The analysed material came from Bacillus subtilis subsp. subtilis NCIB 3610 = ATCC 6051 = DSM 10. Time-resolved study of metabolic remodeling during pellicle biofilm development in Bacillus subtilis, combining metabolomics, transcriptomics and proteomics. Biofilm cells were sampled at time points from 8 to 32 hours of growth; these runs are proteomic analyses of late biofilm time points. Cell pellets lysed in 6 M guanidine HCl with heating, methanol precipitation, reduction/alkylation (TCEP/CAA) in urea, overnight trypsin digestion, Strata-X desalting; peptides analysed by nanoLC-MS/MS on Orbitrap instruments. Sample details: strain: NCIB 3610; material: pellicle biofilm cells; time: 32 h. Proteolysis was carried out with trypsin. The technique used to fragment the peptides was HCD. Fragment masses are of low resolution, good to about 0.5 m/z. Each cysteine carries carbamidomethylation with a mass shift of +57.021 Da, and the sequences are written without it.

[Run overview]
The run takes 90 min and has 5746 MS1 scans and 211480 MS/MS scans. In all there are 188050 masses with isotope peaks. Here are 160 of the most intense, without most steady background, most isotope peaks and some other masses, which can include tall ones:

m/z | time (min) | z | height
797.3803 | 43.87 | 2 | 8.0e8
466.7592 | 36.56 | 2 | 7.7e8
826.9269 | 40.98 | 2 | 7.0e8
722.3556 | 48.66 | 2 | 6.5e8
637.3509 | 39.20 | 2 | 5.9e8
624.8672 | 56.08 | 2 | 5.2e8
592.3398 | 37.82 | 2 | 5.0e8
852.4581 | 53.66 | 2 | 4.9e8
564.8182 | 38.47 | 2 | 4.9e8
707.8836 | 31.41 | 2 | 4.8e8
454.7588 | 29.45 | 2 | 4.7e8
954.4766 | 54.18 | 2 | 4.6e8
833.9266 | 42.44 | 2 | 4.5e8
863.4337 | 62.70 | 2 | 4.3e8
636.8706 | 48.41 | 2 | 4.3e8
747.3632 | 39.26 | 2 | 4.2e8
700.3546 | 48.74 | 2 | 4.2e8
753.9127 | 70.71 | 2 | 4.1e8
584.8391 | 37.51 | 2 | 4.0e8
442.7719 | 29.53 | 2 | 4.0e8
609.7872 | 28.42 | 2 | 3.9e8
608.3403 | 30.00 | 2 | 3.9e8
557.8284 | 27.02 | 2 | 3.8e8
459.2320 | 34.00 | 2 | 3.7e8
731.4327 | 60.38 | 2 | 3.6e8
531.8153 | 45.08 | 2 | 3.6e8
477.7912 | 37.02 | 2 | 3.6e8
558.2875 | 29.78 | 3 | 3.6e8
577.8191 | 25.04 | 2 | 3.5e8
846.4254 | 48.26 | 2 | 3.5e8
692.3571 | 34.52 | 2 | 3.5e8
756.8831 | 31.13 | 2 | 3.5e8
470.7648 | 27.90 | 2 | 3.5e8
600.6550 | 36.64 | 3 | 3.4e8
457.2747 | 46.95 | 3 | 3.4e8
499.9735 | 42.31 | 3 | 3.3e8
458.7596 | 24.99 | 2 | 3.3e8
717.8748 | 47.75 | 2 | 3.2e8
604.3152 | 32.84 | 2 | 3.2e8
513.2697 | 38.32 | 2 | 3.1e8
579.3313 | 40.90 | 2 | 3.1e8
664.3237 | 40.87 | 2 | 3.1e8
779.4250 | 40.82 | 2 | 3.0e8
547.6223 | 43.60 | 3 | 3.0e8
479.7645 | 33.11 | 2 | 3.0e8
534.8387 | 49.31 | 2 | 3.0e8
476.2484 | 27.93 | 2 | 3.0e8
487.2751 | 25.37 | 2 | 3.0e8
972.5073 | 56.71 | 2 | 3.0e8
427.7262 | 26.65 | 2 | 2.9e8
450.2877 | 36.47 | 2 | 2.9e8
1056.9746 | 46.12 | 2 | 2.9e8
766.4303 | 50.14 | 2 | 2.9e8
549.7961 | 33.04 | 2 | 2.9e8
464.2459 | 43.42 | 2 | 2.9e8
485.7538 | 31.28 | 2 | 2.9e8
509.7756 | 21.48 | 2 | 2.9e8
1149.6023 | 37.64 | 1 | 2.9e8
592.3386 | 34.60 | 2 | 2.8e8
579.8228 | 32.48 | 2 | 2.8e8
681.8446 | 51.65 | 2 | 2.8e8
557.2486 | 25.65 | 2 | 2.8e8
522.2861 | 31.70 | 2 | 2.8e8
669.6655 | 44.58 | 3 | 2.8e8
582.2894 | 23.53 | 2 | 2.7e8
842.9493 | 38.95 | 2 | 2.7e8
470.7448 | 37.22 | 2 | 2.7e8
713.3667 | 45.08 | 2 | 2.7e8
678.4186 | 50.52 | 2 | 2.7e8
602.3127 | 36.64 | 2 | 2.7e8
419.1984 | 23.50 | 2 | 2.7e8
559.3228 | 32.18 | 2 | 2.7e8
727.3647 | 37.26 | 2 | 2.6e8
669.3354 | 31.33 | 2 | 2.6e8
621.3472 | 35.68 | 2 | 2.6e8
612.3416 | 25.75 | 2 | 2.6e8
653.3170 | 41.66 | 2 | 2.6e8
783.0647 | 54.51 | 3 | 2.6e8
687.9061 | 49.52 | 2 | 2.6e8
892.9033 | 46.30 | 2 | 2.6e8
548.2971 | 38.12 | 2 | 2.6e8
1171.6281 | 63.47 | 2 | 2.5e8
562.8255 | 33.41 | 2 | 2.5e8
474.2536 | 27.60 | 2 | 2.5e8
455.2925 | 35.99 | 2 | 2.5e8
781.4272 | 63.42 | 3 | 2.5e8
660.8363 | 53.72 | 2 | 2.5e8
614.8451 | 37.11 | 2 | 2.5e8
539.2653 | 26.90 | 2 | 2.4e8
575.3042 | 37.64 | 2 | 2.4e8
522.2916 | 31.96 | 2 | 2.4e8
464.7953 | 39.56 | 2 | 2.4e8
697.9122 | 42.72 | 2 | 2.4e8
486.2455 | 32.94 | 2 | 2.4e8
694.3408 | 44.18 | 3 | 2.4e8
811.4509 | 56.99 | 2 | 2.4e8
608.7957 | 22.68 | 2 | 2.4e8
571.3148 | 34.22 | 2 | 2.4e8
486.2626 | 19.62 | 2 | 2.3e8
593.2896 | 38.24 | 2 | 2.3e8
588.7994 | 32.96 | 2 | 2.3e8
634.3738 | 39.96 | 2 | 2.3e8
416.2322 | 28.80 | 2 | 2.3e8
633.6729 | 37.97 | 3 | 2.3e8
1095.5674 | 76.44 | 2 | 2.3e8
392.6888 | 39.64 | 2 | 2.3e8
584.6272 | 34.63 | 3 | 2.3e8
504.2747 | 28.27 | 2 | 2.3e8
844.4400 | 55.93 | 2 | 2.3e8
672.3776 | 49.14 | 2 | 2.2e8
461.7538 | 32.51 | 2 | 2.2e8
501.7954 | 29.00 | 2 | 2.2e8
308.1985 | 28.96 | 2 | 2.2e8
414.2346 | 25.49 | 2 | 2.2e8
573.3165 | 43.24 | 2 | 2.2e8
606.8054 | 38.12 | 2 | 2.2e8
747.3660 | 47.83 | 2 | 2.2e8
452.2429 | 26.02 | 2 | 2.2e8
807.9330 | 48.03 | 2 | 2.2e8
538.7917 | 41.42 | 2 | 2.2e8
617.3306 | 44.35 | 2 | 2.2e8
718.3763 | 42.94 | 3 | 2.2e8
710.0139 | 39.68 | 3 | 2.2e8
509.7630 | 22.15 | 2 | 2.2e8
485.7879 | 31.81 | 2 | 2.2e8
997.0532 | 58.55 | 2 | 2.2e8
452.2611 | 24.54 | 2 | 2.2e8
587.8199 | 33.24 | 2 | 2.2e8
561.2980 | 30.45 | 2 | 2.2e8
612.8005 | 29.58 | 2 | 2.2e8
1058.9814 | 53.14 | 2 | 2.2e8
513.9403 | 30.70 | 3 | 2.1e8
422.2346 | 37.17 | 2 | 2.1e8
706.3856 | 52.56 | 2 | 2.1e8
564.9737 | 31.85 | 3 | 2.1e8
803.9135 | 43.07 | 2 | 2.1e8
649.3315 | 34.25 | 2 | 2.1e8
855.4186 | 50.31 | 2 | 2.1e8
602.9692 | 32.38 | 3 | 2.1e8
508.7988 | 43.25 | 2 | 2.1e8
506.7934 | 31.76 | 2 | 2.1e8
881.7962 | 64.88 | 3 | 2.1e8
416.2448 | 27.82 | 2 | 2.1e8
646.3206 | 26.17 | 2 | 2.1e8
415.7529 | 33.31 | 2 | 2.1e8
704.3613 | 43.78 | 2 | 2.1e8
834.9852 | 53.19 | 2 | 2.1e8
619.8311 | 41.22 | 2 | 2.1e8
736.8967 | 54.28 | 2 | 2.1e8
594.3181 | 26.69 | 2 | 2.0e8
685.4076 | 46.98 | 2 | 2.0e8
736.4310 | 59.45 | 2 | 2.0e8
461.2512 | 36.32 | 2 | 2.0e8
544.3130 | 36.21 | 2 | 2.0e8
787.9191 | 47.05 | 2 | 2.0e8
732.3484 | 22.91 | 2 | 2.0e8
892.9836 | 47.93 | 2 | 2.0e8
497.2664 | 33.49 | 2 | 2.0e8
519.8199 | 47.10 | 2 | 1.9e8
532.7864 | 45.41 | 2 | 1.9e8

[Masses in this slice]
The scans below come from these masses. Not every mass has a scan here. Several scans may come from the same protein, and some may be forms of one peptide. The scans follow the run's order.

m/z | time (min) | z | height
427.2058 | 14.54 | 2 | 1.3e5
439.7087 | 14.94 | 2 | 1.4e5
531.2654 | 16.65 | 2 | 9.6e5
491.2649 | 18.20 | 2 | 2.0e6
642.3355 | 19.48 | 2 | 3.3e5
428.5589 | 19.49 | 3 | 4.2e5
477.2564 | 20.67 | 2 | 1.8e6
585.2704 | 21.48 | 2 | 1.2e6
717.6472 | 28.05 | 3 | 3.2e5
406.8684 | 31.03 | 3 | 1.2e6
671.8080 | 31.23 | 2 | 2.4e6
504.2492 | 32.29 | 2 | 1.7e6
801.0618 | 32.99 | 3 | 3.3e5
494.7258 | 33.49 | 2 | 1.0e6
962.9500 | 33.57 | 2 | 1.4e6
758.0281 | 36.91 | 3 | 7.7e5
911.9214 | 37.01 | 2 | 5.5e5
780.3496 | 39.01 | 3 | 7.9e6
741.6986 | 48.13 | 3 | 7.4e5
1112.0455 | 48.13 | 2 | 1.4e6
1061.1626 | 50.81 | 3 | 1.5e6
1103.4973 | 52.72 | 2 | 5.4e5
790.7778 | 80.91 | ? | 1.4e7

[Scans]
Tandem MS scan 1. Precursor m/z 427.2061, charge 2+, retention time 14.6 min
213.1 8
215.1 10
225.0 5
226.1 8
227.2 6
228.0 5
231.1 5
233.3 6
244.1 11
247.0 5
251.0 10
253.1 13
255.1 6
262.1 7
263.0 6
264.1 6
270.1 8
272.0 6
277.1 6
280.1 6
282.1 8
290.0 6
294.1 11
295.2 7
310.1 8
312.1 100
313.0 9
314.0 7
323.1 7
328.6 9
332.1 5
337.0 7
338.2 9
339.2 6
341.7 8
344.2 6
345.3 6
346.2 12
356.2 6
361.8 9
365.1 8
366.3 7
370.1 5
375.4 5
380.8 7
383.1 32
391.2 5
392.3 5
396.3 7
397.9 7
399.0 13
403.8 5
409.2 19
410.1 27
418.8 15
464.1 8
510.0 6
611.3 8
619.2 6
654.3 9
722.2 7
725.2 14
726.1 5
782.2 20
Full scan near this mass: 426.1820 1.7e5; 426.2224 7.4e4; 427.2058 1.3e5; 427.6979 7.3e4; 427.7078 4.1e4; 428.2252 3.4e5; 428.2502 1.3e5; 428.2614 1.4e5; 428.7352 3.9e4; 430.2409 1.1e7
Explained peaks: 310.1 is y2 +YK, 654.3 is y5 +DQT, 725.2 is y6 +A, 782.2 is y7 +G, 726.1 is y6 iso1
Candidate: AGADQTYK 70%

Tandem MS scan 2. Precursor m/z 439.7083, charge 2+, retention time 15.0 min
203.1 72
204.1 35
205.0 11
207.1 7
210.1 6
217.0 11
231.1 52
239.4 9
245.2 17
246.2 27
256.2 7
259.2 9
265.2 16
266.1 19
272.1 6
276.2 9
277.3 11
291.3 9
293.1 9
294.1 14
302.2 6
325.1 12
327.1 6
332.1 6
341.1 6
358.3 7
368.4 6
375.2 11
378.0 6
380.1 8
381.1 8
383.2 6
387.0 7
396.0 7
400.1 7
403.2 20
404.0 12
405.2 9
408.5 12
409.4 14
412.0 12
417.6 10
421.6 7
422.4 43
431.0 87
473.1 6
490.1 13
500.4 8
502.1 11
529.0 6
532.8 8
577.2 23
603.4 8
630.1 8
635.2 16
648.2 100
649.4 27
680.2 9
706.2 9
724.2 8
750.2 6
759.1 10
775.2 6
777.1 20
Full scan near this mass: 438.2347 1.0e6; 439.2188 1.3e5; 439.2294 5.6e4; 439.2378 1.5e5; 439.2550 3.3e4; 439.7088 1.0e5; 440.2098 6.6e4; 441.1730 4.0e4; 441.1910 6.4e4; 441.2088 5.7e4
Explained peaks: 246.2 is y2 +VK, 375.2 is y3 +E, 490.1 is y4 +D, 577.2 is y5 +S, 648.2 is y6 +A, 777.1 is y7 +E, 231.1 is b2 +TE, 302.2 is b3 +A, 473.1 is y4-NH3, 203.1 is a2, 431.0 is p-H2O²⁺, 649.4 is y6 iso1
Candidate: TEASDEVK 99%

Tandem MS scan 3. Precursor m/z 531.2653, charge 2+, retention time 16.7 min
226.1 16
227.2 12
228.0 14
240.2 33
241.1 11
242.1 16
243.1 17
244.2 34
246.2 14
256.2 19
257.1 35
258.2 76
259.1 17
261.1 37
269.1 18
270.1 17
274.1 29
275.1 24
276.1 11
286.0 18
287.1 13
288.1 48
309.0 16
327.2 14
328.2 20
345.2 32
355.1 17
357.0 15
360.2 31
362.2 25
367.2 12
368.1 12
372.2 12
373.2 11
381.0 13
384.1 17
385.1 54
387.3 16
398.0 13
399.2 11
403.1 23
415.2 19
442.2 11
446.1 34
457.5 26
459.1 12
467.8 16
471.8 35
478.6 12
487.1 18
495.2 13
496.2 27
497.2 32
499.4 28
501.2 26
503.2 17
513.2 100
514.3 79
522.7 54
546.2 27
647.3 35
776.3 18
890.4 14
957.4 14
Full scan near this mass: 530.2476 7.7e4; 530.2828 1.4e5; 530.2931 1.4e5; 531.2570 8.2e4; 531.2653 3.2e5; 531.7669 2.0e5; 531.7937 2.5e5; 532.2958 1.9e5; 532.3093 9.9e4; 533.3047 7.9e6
Explained peaks: 261.1 is y2 +NK, 360.2 is y3 +V, 459.1 is y4 +V, 546.2 is y5 +S, 647.3 is y6 +T, 776.3 is y7 +E, 890.4 is y8 +N, 446.1 is y8²⁺, 286.0 is b3 +NGN, 415.2 is b4 +E, 243.1 is y2-H2O, 442.2 is y4-NH3, 269.1 is b3-NH3, 398.0 is b4-NH3, 258.2 is a3
Candidate: NGNETSVVNK 99%

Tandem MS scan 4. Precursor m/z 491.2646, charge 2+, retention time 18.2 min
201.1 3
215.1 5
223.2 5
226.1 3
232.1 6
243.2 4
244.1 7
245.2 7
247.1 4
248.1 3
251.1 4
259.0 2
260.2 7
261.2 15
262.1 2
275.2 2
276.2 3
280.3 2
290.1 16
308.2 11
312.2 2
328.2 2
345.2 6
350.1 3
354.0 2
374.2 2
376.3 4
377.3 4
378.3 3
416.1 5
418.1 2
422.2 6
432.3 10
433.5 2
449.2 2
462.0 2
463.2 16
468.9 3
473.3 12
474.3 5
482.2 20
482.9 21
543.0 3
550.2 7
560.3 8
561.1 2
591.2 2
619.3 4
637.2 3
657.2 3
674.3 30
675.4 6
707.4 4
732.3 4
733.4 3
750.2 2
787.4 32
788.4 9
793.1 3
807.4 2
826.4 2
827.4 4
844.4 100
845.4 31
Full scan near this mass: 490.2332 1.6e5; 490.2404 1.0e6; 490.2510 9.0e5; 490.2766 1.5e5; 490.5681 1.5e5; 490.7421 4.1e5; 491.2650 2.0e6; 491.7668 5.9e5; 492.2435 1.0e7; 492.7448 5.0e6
Explained peaks: 232.1 is y2 +GR, 345.2 is y3 +I, 432.3 is y4 +S, 560.3 is y5 +Q, 674.3 is y6 +N, 787.4 is y7 +L, 844.4 is y8 +G, 308.2 is b3 +HGL, 422.2 is b4 +N, 550.2 is b5 +Q, 637.2 is b6 +S, 807.4 is b8 +IG, 215.1 is y2-NH3, 328.2 is y3-NH3, 827.4 is y8-NH3, 290.1 is b3-H2O, 619.3 is b6-H2O, 732.3 is b7-H2O, 482.2 is p-H2O²⁺, 561.1 is y5 iso1, 675.4 is y6 iso1, 788.4 is y7 iso1, 845.4 is y8 iso1
Candidate: HGLNQSIGR 99%

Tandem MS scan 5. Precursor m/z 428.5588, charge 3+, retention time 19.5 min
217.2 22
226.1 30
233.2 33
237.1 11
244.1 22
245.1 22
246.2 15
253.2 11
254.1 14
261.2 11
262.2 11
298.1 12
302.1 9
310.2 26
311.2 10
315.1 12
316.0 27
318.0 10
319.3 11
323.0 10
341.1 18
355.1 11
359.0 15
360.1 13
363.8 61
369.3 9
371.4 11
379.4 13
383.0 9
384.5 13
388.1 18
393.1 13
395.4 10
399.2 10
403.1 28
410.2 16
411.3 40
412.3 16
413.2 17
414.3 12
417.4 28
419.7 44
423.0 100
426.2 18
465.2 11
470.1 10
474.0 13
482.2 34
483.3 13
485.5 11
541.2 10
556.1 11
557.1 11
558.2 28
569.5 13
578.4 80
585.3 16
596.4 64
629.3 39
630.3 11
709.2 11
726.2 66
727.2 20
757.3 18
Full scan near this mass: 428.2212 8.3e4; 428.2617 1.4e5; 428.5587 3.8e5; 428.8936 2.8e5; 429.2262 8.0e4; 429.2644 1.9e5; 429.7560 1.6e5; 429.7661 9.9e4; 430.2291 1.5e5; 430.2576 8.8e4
Explained peaks: 310.2 is y2 +YK, 411.3 is y3 +T, 482.2 is y4 +A, 629.3 is y5 +F, 726.2 is y6 +P, 363.8 is y6²⁺, 485.5 is y8²⁺ +DK, 578.4 is y10²⁺ +GE, 558.2 is b5, 315.1 is b3 or y5²⁺, 569.5 is b10²⁺ or y10-H2O²⁺, 483.3 is y4 iso1, 630.3 is y5 iso1, 727.2 is y6 iso1
Candidate: KGEDKPFATYK 99%

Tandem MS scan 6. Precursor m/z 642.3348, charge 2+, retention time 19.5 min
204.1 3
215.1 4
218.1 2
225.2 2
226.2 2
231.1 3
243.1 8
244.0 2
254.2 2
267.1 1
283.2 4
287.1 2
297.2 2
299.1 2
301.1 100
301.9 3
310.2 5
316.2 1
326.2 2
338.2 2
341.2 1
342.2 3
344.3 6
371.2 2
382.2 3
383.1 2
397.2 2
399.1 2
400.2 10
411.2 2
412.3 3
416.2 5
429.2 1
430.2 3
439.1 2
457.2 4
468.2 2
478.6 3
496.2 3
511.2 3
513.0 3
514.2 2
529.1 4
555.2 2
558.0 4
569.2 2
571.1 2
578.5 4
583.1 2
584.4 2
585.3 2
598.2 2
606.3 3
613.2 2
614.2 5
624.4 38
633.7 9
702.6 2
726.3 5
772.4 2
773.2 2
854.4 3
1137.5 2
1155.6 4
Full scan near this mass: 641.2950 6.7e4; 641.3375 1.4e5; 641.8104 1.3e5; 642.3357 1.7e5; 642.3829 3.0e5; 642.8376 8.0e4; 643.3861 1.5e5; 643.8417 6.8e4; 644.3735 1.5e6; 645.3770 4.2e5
The same neutral mass as scan 5, at another charge and at about the same time. Shared peaks include that scan's y2, y3, y6 and y10²⁺.
Explained peaks: 310.2 is y2 +YK, 411.2 is y3 +T, 726.3 is y6 +PFA, 854.4 is y7 +K, 1155.6 is y10 +GED, 578.5 is y10²⁺, 430.2 is b4, 297.2 is b3-H2O, 412.3 is b4-H2O, 287.1 is a3
Candidate: KGEDKPFATYK 90%

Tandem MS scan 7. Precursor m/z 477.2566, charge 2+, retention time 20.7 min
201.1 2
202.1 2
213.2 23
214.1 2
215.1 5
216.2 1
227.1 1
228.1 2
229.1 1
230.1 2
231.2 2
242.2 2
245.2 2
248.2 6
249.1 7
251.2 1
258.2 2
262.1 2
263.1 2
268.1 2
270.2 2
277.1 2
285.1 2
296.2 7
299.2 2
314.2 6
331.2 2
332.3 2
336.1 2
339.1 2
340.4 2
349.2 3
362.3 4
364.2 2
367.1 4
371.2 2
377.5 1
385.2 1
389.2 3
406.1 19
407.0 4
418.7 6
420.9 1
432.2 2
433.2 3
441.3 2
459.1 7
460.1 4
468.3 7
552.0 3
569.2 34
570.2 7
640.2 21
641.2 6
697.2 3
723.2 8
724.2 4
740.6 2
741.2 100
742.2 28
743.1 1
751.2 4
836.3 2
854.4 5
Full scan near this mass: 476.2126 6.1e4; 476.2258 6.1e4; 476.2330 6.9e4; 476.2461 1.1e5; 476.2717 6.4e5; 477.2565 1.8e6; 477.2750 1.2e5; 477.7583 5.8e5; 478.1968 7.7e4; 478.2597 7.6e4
Explained peaks: 349.2 is y3 +SSR, 406.1 is y4 +G, 569.2 is y5 +Y, 285.1 is y5²⁺, 640.2 is y6 +A, 741.2 is y7 +T, 371.2 is y7²⁺, 854.4 is y8 +I, 213.2 is b2 +VI, 314.2 is b3 +T, 389.2 is y4-NH3, 723.2 is y7-H2O, 296.2 is b3-H2O, 367.1 is b4-H2O, 407.0 is y4 iso1, 570.2 is y5 iso1, 641.2 is y6 iso1, 742.2 is y7 iso1
Candidate: VITAYGSSR 99%

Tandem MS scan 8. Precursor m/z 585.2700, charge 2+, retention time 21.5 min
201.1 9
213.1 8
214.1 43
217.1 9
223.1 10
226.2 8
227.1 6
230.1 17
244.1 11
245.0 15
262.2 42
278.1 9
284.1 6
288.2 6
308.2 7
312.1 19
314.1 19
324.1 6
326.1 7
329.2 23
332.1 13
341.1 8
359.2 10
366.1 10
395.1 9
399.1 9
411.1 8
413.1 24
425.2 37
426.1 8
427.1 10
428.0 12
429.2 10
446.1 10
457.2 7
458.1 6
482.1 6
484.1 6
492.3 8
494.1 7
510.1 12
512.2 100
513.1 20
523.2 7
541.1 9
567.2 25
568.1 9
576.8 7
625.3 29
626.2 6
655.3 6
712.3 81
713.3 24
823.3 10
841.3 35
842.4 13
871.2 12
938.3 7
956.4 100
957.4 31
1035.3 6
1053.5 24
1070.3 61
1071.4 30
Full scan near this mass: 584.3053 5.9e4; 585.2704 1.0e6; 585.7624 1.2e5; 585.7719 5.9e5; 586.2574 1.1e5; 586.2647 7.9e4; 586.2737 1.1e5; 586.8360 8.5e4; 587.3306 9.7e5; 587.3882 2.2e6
Explained peaks: 262.2 is y2 +DK, 425.2 is y3 +Y, 512.2 is y4 +S, 625.3 is y5 +I, 712.3 is y6 +S, 841.3 is y7 +E, 956.4 is y8 +D, 1070.3 is y9 +N, 214.1 is b2 +VN, 329.2 is b3 +D, 244.1 is y2-H2O, 245.0 is y2-NH3, 494.1 is y4-H2O, 823.3 is y7-H2O, 938.3 is y8-H2O, 312.1 is b3-NH3, 426.1 is y3 iso1, 513.1 is y4 iso1, 626.2 is y5 iso1, 713.3 is y6 iso1, 842.4 is y7 iso1, 957.4 is y8 iso1, 1071.4 is y9 iso1
Candidate: VNDESISYDK 99%

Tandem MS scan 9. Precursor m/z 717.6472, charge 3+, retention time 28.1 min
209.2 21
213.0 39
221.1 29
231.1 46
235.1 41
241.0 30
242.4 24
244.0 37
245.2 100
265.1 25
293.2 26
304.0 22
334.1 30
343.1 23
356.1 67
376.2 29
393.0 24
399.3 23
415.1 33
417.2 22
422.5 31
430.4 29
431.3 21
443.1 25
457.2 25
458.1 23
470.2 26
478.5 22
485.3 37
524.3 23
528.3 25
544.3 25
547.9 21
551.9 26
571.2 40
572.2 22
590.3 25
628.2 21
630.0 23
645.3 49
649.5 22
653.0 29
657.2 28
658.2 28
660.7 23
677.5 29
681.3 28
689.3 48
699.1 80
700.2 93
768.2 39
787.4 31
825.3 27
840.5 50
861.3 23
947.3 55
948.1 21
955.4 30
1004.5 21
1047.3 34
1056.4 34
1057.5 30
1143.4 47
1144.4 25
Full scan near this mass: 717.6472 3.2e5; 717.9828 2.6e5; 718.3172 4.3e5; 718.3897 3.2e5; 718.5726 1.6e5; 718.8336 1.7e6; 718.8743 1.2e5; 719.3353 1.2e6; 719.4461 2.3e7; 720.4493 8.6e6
Explained peaks: 677.5 is y6, 840.5 is y7 +Y, 955.4 is y8 +D, 1056.4 is y9 +T, 1143.4 is y10 +S, 658.2 is y12²⁺ +AT, 768.2 is y14²⁺ +GY, 825.3 is y15²⁺ +L, 947.3 is y17²⁺ +DE, 241.0 is b2-H2O, 356.1 is b3-H2O, 231.1 is a2, 544.3 is y5-H2O or y15-H2O³⁺, 1144.4 is y10 iso1
Candidate: EEDELGYATSTDYDETGKK 99%

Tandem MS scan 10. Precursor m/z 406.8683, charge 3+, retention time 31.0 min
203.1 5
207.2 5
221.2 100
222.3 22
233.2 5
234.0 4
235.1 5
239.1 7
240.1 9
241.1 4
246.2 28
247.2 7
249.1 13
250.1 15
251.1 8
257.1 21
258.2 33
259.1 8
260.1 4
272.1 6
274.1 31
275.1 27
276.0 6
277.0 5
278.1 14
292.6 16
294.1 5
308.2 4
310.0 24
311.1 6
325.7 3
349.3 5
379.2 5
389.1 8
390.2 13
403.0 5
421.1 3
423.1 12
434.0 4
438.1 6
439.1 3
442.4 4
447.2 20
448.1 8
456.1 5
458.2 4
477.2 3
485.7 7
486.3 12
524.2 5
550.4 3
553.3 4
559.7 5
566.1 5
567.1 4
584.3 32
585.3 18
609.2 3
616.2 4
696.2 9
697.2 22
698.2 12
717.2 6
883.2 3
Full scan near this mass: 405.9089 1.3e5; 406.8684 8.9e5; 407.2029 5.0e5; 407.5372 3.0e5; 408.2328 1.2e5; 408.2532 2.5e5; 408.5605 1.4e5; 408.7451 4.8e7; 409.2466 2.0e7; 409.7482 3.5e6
Explained peaks: 275.1 is y2 +QK, 390.2 is y3 +D, 447.2 is y4 +G, 584.3 is y5 +H, 292.6 is y5²⁺, 697.2 is y6 +I, 349.3 is y6²⁺, 249.1 is b2 +TF, 257.1 is y2-H2O, 221.2 is a2, 308.2 is a3, 258.2 is y2-NH3 or b6³⁺, 448.1 is y4 iso1, 698.2 is y6 iso1
Candidate: TFSWIHGDQK 99%

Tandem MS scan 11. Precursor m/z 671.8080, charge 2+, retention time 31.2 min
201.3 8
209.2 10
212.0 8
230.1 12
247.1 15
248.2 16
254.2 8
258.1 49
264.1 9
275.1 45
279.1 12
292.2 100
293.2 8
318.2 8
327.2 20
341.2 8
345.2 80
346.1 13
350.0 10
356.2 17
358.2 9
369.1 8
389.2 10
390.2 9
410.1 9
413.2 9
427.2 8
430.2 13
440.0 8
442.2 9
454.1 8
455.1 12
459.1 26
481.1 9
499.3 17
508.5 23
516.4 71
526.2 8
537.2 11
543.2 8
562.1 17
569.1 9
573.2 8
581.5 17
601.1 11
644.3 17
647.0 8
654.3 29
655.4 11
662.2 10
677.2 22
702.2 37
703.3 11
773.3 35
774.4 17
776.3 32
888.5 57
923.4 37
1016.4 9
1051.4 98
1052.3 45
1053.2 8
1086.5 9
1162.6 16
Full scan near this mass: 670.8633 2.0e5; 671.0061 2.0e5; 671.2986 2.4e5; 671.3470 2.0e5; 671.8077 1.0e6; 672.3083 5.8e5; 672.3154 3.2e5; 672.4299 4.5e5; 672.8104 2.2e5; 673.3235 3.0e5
Explained peaks: 248.2 is y2 +TK, 345.2 is y3 +P, 459.1 is y4 +N, 516.4 is y5 +G, 702.2 is y6 +W, 773.3 is y7 +A, 888.5 is y8 +D, 1051.4 is y9 +Y, 526.2 is y9²⁺, 292.2 is b2 +YQ, 455.1 is b3 +Y, 230.1 is y2-H2O, 327.2 is y3-H2O, 442.2 is y4-NH3, 1162.6 is y10-NH3, 275.1 is b2-NH3, 264.1 is a2, 427.2 is a3, 703.3 is y6 iso1, 774.4 is y7 iso1, 1052.3 is y9 iso1
Candidate: YQYDAWGNPTK 99%

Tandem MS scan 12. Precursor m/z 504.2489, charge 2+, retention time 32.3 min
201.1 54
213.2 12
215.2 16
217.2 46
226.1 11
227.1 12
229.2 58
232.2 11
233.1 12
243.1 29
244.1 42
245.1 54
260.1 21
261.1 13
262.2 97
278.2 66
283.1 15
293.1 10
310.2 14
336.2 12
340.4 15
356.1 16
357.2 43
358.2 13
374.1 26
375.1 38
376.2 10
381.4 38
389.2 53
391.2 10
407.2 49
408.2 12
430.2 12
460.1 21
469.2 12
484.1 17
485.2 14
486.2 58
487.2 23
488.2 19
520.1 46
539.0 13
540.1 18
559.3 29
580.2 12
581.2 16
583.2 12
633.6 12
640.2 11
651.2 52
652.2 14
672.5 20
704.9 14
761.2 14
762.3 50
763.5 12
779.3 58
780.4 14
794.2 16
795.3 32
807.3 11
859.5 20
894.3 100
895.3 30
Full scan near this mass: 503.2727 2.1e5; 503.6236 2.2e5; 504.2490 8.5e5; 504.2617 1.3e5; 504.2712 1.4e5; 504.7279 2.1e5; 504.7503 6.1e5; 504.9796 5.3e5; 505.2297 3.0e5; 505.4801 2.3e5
Explained peaks: 278.2 is y2 +MK, 407.2 is y3 +E, 520.1 is y4 +I, 651.2 is y5 +M, 779.3 is y6 +Q, 894.3 is y7 +D, 229.2 is b2 +LD, 357.2 is b3 +Q, 260.1 is y2-H2O, 583.2 is b5-H2O, 201.1 is a2, 358.2 is b3 iso1, 408.2 is y3 iso1, 652.2 is y5 iso1, 780.4 is y6 iso1, 895.3 is y7 iso1
Candidate: LDQMIEMK 99%

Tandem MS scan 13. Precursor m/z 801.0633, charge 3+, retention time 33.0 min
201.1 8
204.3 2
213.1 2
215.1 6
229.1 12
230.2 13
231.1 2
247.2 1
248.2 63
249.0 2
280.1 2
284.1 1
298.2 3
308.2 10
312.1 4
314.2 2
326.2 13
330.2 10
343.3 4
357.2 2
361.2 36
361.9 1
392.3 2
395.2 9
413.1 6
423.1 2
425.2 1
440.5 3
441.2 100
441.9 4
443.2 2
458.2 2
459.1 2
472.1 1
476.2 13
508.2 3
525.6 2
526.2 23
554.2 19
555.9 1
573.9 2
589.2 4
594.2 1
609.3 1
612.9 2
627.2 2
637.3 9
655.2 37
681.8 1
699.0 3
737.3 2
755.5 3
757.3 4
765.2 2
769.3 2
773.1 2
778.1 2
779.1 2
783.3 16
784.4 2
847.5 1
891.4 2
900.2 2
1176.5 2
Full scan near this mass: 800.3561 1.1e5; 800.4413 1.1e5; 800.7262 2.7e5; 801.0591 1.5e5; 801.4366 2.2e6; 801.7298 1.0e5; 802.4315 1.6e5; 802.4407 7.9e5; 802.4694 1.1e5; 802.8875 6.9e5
Explained peaks: 699.0 is b11²⁺, 755.5 is b12²⁺ +I, 361.2 is b5-H2O²⁺
Candidate: KYFYHYNAHGDIIAISDSTGK picked at isotope +1 60%

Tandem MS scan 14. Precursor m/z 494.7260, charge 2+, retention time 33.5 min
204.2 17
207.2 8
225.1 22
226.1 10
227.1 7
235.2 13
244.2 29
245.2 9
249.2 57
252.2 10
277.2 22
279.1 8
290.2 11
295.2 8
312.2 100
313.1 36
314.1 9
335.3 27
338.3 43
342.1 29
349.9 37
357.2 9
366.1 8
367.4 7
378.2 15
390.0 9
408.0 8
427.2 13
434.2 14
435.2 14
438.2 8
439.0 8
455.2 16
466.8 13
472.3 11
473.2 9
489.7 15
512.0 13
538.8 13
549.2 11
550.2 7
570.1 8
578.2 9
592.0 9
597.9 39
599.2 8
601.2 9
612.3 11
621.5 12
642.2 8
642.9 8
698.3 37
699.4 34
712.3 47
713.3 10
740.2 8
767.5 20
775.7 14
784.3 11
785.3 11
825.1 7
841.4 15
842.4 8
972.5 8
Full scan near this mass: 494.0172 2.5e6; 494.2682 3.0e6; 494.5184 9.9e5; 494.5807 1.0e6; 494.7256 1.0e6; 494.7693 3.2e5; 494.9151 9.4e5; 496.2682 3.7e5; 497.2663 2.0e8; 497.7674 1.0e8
Explained peaks: 204.2 is y2 +GK, 335.3 is y3 +M, 434.2 is y4 +V, 549.2 is y5 +D, 712.3 is y6 +Y, 841.4 is y7 +E, 277.2 is b2 +FE, 785.3 is b6, 249.2 is a2, 713.3 is y6 iso1
Candidate: FEYDVMGK 99%

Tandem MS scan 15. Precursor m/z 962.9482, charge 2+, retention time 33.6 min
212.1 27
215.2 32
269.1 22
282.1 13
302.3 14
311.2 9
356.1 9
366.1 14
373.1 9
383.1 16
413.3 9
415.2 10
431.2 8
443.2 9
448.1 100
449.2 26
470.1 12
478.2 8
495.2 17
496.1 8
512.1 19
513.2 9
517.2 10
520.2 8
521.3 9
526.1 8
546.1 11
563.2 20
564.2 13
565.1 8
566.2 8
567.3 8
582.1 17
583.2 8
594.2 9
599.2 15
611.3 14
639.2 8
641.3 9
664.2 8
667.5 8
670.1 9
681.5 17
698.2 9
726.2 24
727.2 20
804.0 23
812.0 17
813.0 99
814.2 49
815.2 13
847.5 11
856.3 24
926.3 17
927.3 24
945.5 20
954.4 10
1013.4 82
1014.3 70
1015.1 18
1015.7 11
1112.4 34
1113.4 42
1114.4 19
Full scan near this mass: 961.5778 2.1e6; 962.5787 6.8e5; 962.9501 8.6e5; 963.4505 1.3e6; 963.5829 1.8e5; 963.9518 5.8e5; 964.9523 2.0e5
Explained peaks: 448.1 is y4, 563.2 is y5 +D, 726.2 is y6 +Y, 926.3 is y8 +LS, 1013.4 is y9 +S, 1112.4 is y10 +V, 215.2 is b2 +TI, 513.2 is b5 +SPN, 373.1 is y3-H2O, 546.1 is y5-NH3, 495.2 is b5-H2O, 449.2 is y4 iso1
Candidate: TISPNGNEVSLSYDGTDR 99%

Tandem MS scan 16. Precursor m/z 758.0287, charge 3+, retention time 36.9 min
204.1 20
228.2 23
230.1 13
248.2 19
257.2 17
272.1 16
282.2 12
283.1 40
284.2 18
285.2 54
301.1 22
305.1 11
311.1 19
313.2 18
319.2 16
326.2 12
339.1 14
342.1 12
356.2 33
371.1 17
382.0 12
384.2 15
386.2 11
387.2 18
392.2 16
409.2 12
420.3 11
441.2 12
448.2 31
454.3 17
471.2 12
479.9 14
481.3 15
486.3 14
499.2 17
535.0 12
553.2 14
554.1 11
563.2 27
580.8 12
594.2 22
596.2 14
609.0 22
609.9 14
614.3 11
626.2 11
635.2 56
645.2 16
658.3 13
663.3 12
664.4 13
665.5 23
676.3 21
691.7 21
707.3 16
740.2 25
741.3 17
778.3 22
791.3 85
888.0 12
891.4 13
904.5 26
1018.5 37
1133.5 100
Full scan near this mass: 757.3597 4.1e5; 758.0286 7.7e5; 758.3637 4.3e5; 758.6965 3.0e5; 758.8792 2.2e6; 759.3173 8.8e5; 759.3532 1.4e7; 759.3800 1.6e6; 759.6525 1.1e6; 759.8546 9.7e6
Explained peaks: 204.1 is y2 +GK, 305.1 is y3 +T, 392.2 is y4 +S, 594.2 is y6 +SD, 707.3 is y7 +I, 778.3 is y8 +A, 891.4 is y9 +I, 311.1 is b2 +YF, 635.2 is b10²⁺, 691.7 is b11²⁺ +I, 283.1 is a2
Candidate: YFYHYNAHGDIIAISDSTGK 99%

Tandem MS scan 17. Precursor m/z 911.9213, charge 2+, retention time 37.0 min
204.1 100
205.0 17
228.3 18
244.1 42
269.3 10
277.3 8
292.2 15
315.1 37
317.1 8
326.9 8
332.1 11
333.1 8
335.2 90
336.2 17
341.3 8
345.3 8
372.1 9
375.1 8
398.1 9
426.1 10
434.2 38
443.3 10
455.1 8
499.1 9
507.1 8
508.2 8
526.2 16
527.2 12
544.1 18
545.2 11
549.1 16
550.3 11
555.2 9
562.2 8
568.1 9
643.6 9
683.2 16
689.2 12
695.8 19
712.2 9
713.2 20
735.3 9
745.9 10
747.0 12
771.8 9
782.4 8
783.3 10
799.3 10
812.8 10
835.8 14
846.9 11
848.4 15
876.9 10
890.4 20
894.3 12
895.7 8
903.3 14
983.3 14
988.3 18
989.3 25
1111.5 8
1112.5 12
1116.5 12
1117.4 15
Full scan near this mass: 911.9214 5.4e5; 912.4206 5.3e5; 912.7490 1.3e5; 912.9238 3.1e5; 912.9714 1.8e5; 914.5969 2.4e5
Against scan 14, the neutral mass is about 834.39 Da heavier. The peaks in common include that scan's y2, y3, y4, y5 and y6. Moved by the same mass: scan 14's b2 to 1111.5 (b10 here).
Explained peaks: 204.1 is y2 +GK, 335.2 is y3 +M, 434.2 is y4 +V, 549.1 is y5 +D, 712.2 is y6 +Y, 988.3 is y8 +FE, 1116.5 is y9 +K, 315.1 is b4, 443.3 is b5 +Q, 544.1 is b6 +T, 1111.5 is b10, 317.1 is y3-H2O, 426.1 is b5-NH3, 526.2 is b6-H2O, 689.2 is b7-H2O
Candidate: AGADQTYKFEYDVMGK 99%

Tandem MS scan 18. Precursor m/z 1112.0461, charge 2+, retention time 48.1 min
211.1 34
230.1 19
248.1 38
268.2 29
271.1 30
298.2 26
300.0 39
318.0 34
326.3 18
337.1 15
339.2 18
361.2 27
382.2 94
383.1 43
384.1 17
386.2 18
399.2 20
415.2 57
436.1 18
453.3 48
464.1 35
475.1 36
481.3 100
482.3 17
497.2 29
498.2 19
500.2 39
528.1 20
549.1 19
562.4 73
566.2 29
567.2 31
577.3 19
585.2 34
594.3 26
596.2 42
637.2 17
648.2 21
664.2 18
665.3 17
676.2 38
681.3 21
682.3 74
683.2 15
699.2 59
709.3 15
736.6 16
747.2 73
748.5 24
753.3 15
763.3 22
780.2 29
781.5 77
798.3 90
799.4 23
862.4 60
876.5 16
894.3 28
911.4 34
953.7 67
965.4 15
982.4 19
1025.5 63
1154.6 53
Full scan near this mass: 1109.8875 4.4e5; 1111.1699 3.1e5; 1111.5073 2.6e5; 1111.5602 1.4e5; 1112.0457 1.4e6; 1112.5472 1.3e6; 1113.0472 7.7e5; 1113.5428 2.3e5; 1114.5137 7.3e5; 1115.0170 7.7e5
Explained peaks: 248.1 is y2 +TK, 361.2 is y3 +L, 475.1 is y4 +N, 562.4 is y5 +S, 676.2 is y6 +N, 747.2 is y7 +A, 862.4 is y8 +D, 1025.5 is y9 +Y, 1154.6 is y10 +E, 953.7 is y18²⁺, 318.0 is b3 +TTD, 415.2 is b4 +P, 528.1 is b5 +L, 585.2 is b6 +G, 699.2 is b7 +N, 798.3 is b8 +V, 911.4 is b9 +L, 982.4 is b10 +A, 230.1 is y2-H2O, 300.0 is b3-H2O, 567.2 is b6-H2O, 681.3 is b7-H2O, 682.3 is b7-NH3, 894.3 is b9-NH3, 965.4 is b10-NH3, 500.2 is a5, 683.2 is b7-NH3 iso1, 799.4 is b8 iso1
Candidate: TTDPLGNVLASEYDANSNLTK 99%

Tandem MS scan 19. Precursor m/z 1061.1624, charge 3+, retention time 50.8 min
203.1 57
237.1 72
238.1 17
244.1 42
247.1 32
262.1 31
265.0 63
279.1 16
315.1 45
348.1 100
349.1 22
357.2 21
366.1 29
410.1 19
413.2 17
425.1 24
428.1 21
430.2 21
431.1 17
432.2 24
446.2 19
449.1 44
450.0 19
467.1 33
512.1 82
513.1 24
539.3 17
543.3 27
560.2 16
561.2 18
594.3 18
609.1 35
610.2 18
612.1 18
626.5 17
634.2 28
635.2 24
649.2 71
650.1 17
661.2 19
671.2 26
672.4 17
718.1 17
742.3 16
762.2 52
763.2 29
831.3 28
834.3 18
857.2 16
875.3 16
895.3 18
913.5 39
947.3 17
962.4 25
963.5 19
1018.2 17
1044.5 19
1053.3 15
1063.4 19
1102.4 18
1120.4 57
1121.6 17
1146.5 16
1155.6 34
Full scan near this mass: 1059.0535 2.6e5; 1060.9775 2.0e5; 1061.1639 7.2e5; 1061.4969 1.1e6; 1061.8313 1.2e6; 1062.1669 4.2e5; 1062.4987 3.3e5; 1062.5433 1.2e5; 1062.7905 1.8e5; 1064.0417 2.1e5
Explained peaks: 262.1 is y2 +DK, 425.1 is y3 +Y, 512.1 is y4 +S, 649.2 is y5 +H, 762.2 is y6 +L, 875.3 is y7 +I, 962.4 is y8 +S, 1063.4 is y9 +T, 1120.4 is y10 +G, 661.2 is y12²⁺ +SN, 834.3 is y15²⁺ +MTL, 203.1 is b2 +TT, 366.1 is b3 +Y, 467.1 is b4 +T, 244.1 is y2-H2O, 348.1 is b3-H2O, 449.1 is b4-H2O, 612.1 is b5-H2O, 594.3 is y16³⁺ or b10²⁺, 513.1 is y4 iso1, 650.1 is y5 iso1, 763.2 is y6 iso1, 963.5 is y8 iso1, 1121.6 is y10 iso1
Candidate: TTYTYDQADQLTNMTLSNGTSILHSYDK 99%

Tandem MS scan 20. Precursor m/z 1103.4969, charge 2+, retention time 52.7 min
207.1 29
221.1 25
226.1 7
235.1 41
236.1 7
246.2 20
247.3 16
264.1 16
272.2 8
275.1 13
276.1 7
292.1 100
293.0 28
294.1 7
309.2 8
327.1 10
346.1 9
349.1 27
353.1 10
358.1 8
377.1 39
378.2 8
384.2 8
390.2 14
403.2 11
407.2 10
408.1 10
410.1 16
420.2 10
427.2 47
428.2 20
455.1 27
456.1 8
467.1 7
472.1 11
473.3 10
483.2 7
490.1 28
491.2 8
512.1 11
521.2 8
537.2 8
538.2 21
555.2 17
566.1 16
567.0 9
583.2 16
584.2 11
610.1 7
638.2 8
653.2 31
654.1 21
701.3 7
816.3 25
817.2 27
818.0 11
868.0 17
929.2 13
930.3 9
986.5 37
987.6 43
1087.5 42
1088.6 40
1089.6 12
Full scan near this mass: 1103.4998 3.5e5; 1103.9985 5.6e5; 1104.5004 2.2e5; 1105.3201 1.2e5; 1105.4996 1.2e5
Explained peaks: 246.2 is y2 +AR, 377.1 is y3 +M, 490.1 is y4 +L, 653.2 is y5 +Y, 816.3 is y6 +Y, 1087.5 is y9 +TGL, 235.1 is b2 +YA, 292.1 is b3 +G, 455.1 is b4 +Y, 583.2 is b5 +Q, 472.1 is y4-H2O, 566.1 is b5-NH3, 207.1 is a2, 264.1 is a3, 427.2 is a4, 555.2 is a5, 986.5 is y8 or y16²⁺, 378.2 is y3 iso1, 456.1 is b4 iso1, 491.2 is y4 iso1
Candidate: YAGYQYDEETGLYYLMAR 99%

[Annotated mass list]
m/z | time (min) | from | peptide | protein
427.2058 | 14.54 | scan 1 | AGADQTYK (uncertain) | wapA, if the peptide is right
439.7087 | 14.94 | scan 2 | TEASDEVK | wapA
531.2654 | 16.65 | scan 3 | NGNETSVVNK | wapA
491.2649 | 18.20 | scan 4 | HGLNQSIGR | wapA
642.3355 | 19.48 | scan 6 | KGEDKPFATYK | wapA
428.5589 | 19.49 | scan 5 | KGEDKPFATYK | wapA
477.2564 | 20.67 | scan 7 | VITAYGSSR | wapA
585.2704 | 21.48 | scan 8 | VNDESISYDK | wapA
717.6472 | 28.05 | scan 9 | EEDELGYATSTDYDETGKK | wapA
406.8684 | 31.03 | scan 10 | TFSWIHGDQK | wapA
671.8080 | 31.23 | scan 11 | YQYDAWGNPTK | wapA
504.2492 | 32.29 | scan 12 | LDQMIEMK | wapA
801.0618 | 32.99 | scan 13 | KYFYHYNAHGDIIAISDSTGK picked at isotope +1 (uncertain) | wapA, if the peptide is right
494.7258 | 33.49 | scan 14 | FEYDVMGK | wapA
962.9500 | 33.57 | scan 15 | TISPNGNEVSLSYDGTDR | wapA
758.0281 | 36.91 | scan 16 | YFYHYNAHGDIIAISDSTGK | wapA
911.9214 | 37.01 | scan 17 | AGADQTYKFEYDVMGK | wapA
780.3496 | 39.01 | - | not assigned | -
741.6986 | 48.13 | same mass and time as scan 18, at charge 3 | TTDPLGNVLASEYDANSNLTK | wapA
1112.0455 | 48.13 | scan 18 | TTDPLGNVLASEYDANSNLTK | wapA
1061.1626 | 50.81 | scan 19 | TTYTYDQADQLTNMTLSNGTSILHSYDK | wapA
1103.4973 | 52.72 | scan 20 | YAGYQYDEETGLYYLMAR | wapA
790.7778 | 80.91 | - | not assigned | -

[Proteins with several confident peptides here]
- Scans 2, 3, 4, 5, 6, 7, 8, 9, 10, 11, 12, 14, 15, 16, 17, 18, 19 and 20: 17 peptides of tRNA nuclease WapA (wapA, Q07833). These scans cover residues 1624-1642, 1653-1680, 1691-1706, 1710-1748, 1767-1776, 1815-1824, 1834-1841, 1973-1982, 2008-2018, 2078-2097, 2102-2120, 2126-2143, 2251-2259 and 2305-2313 of its 2334 residues. Scans 1 and 13 may belong here too.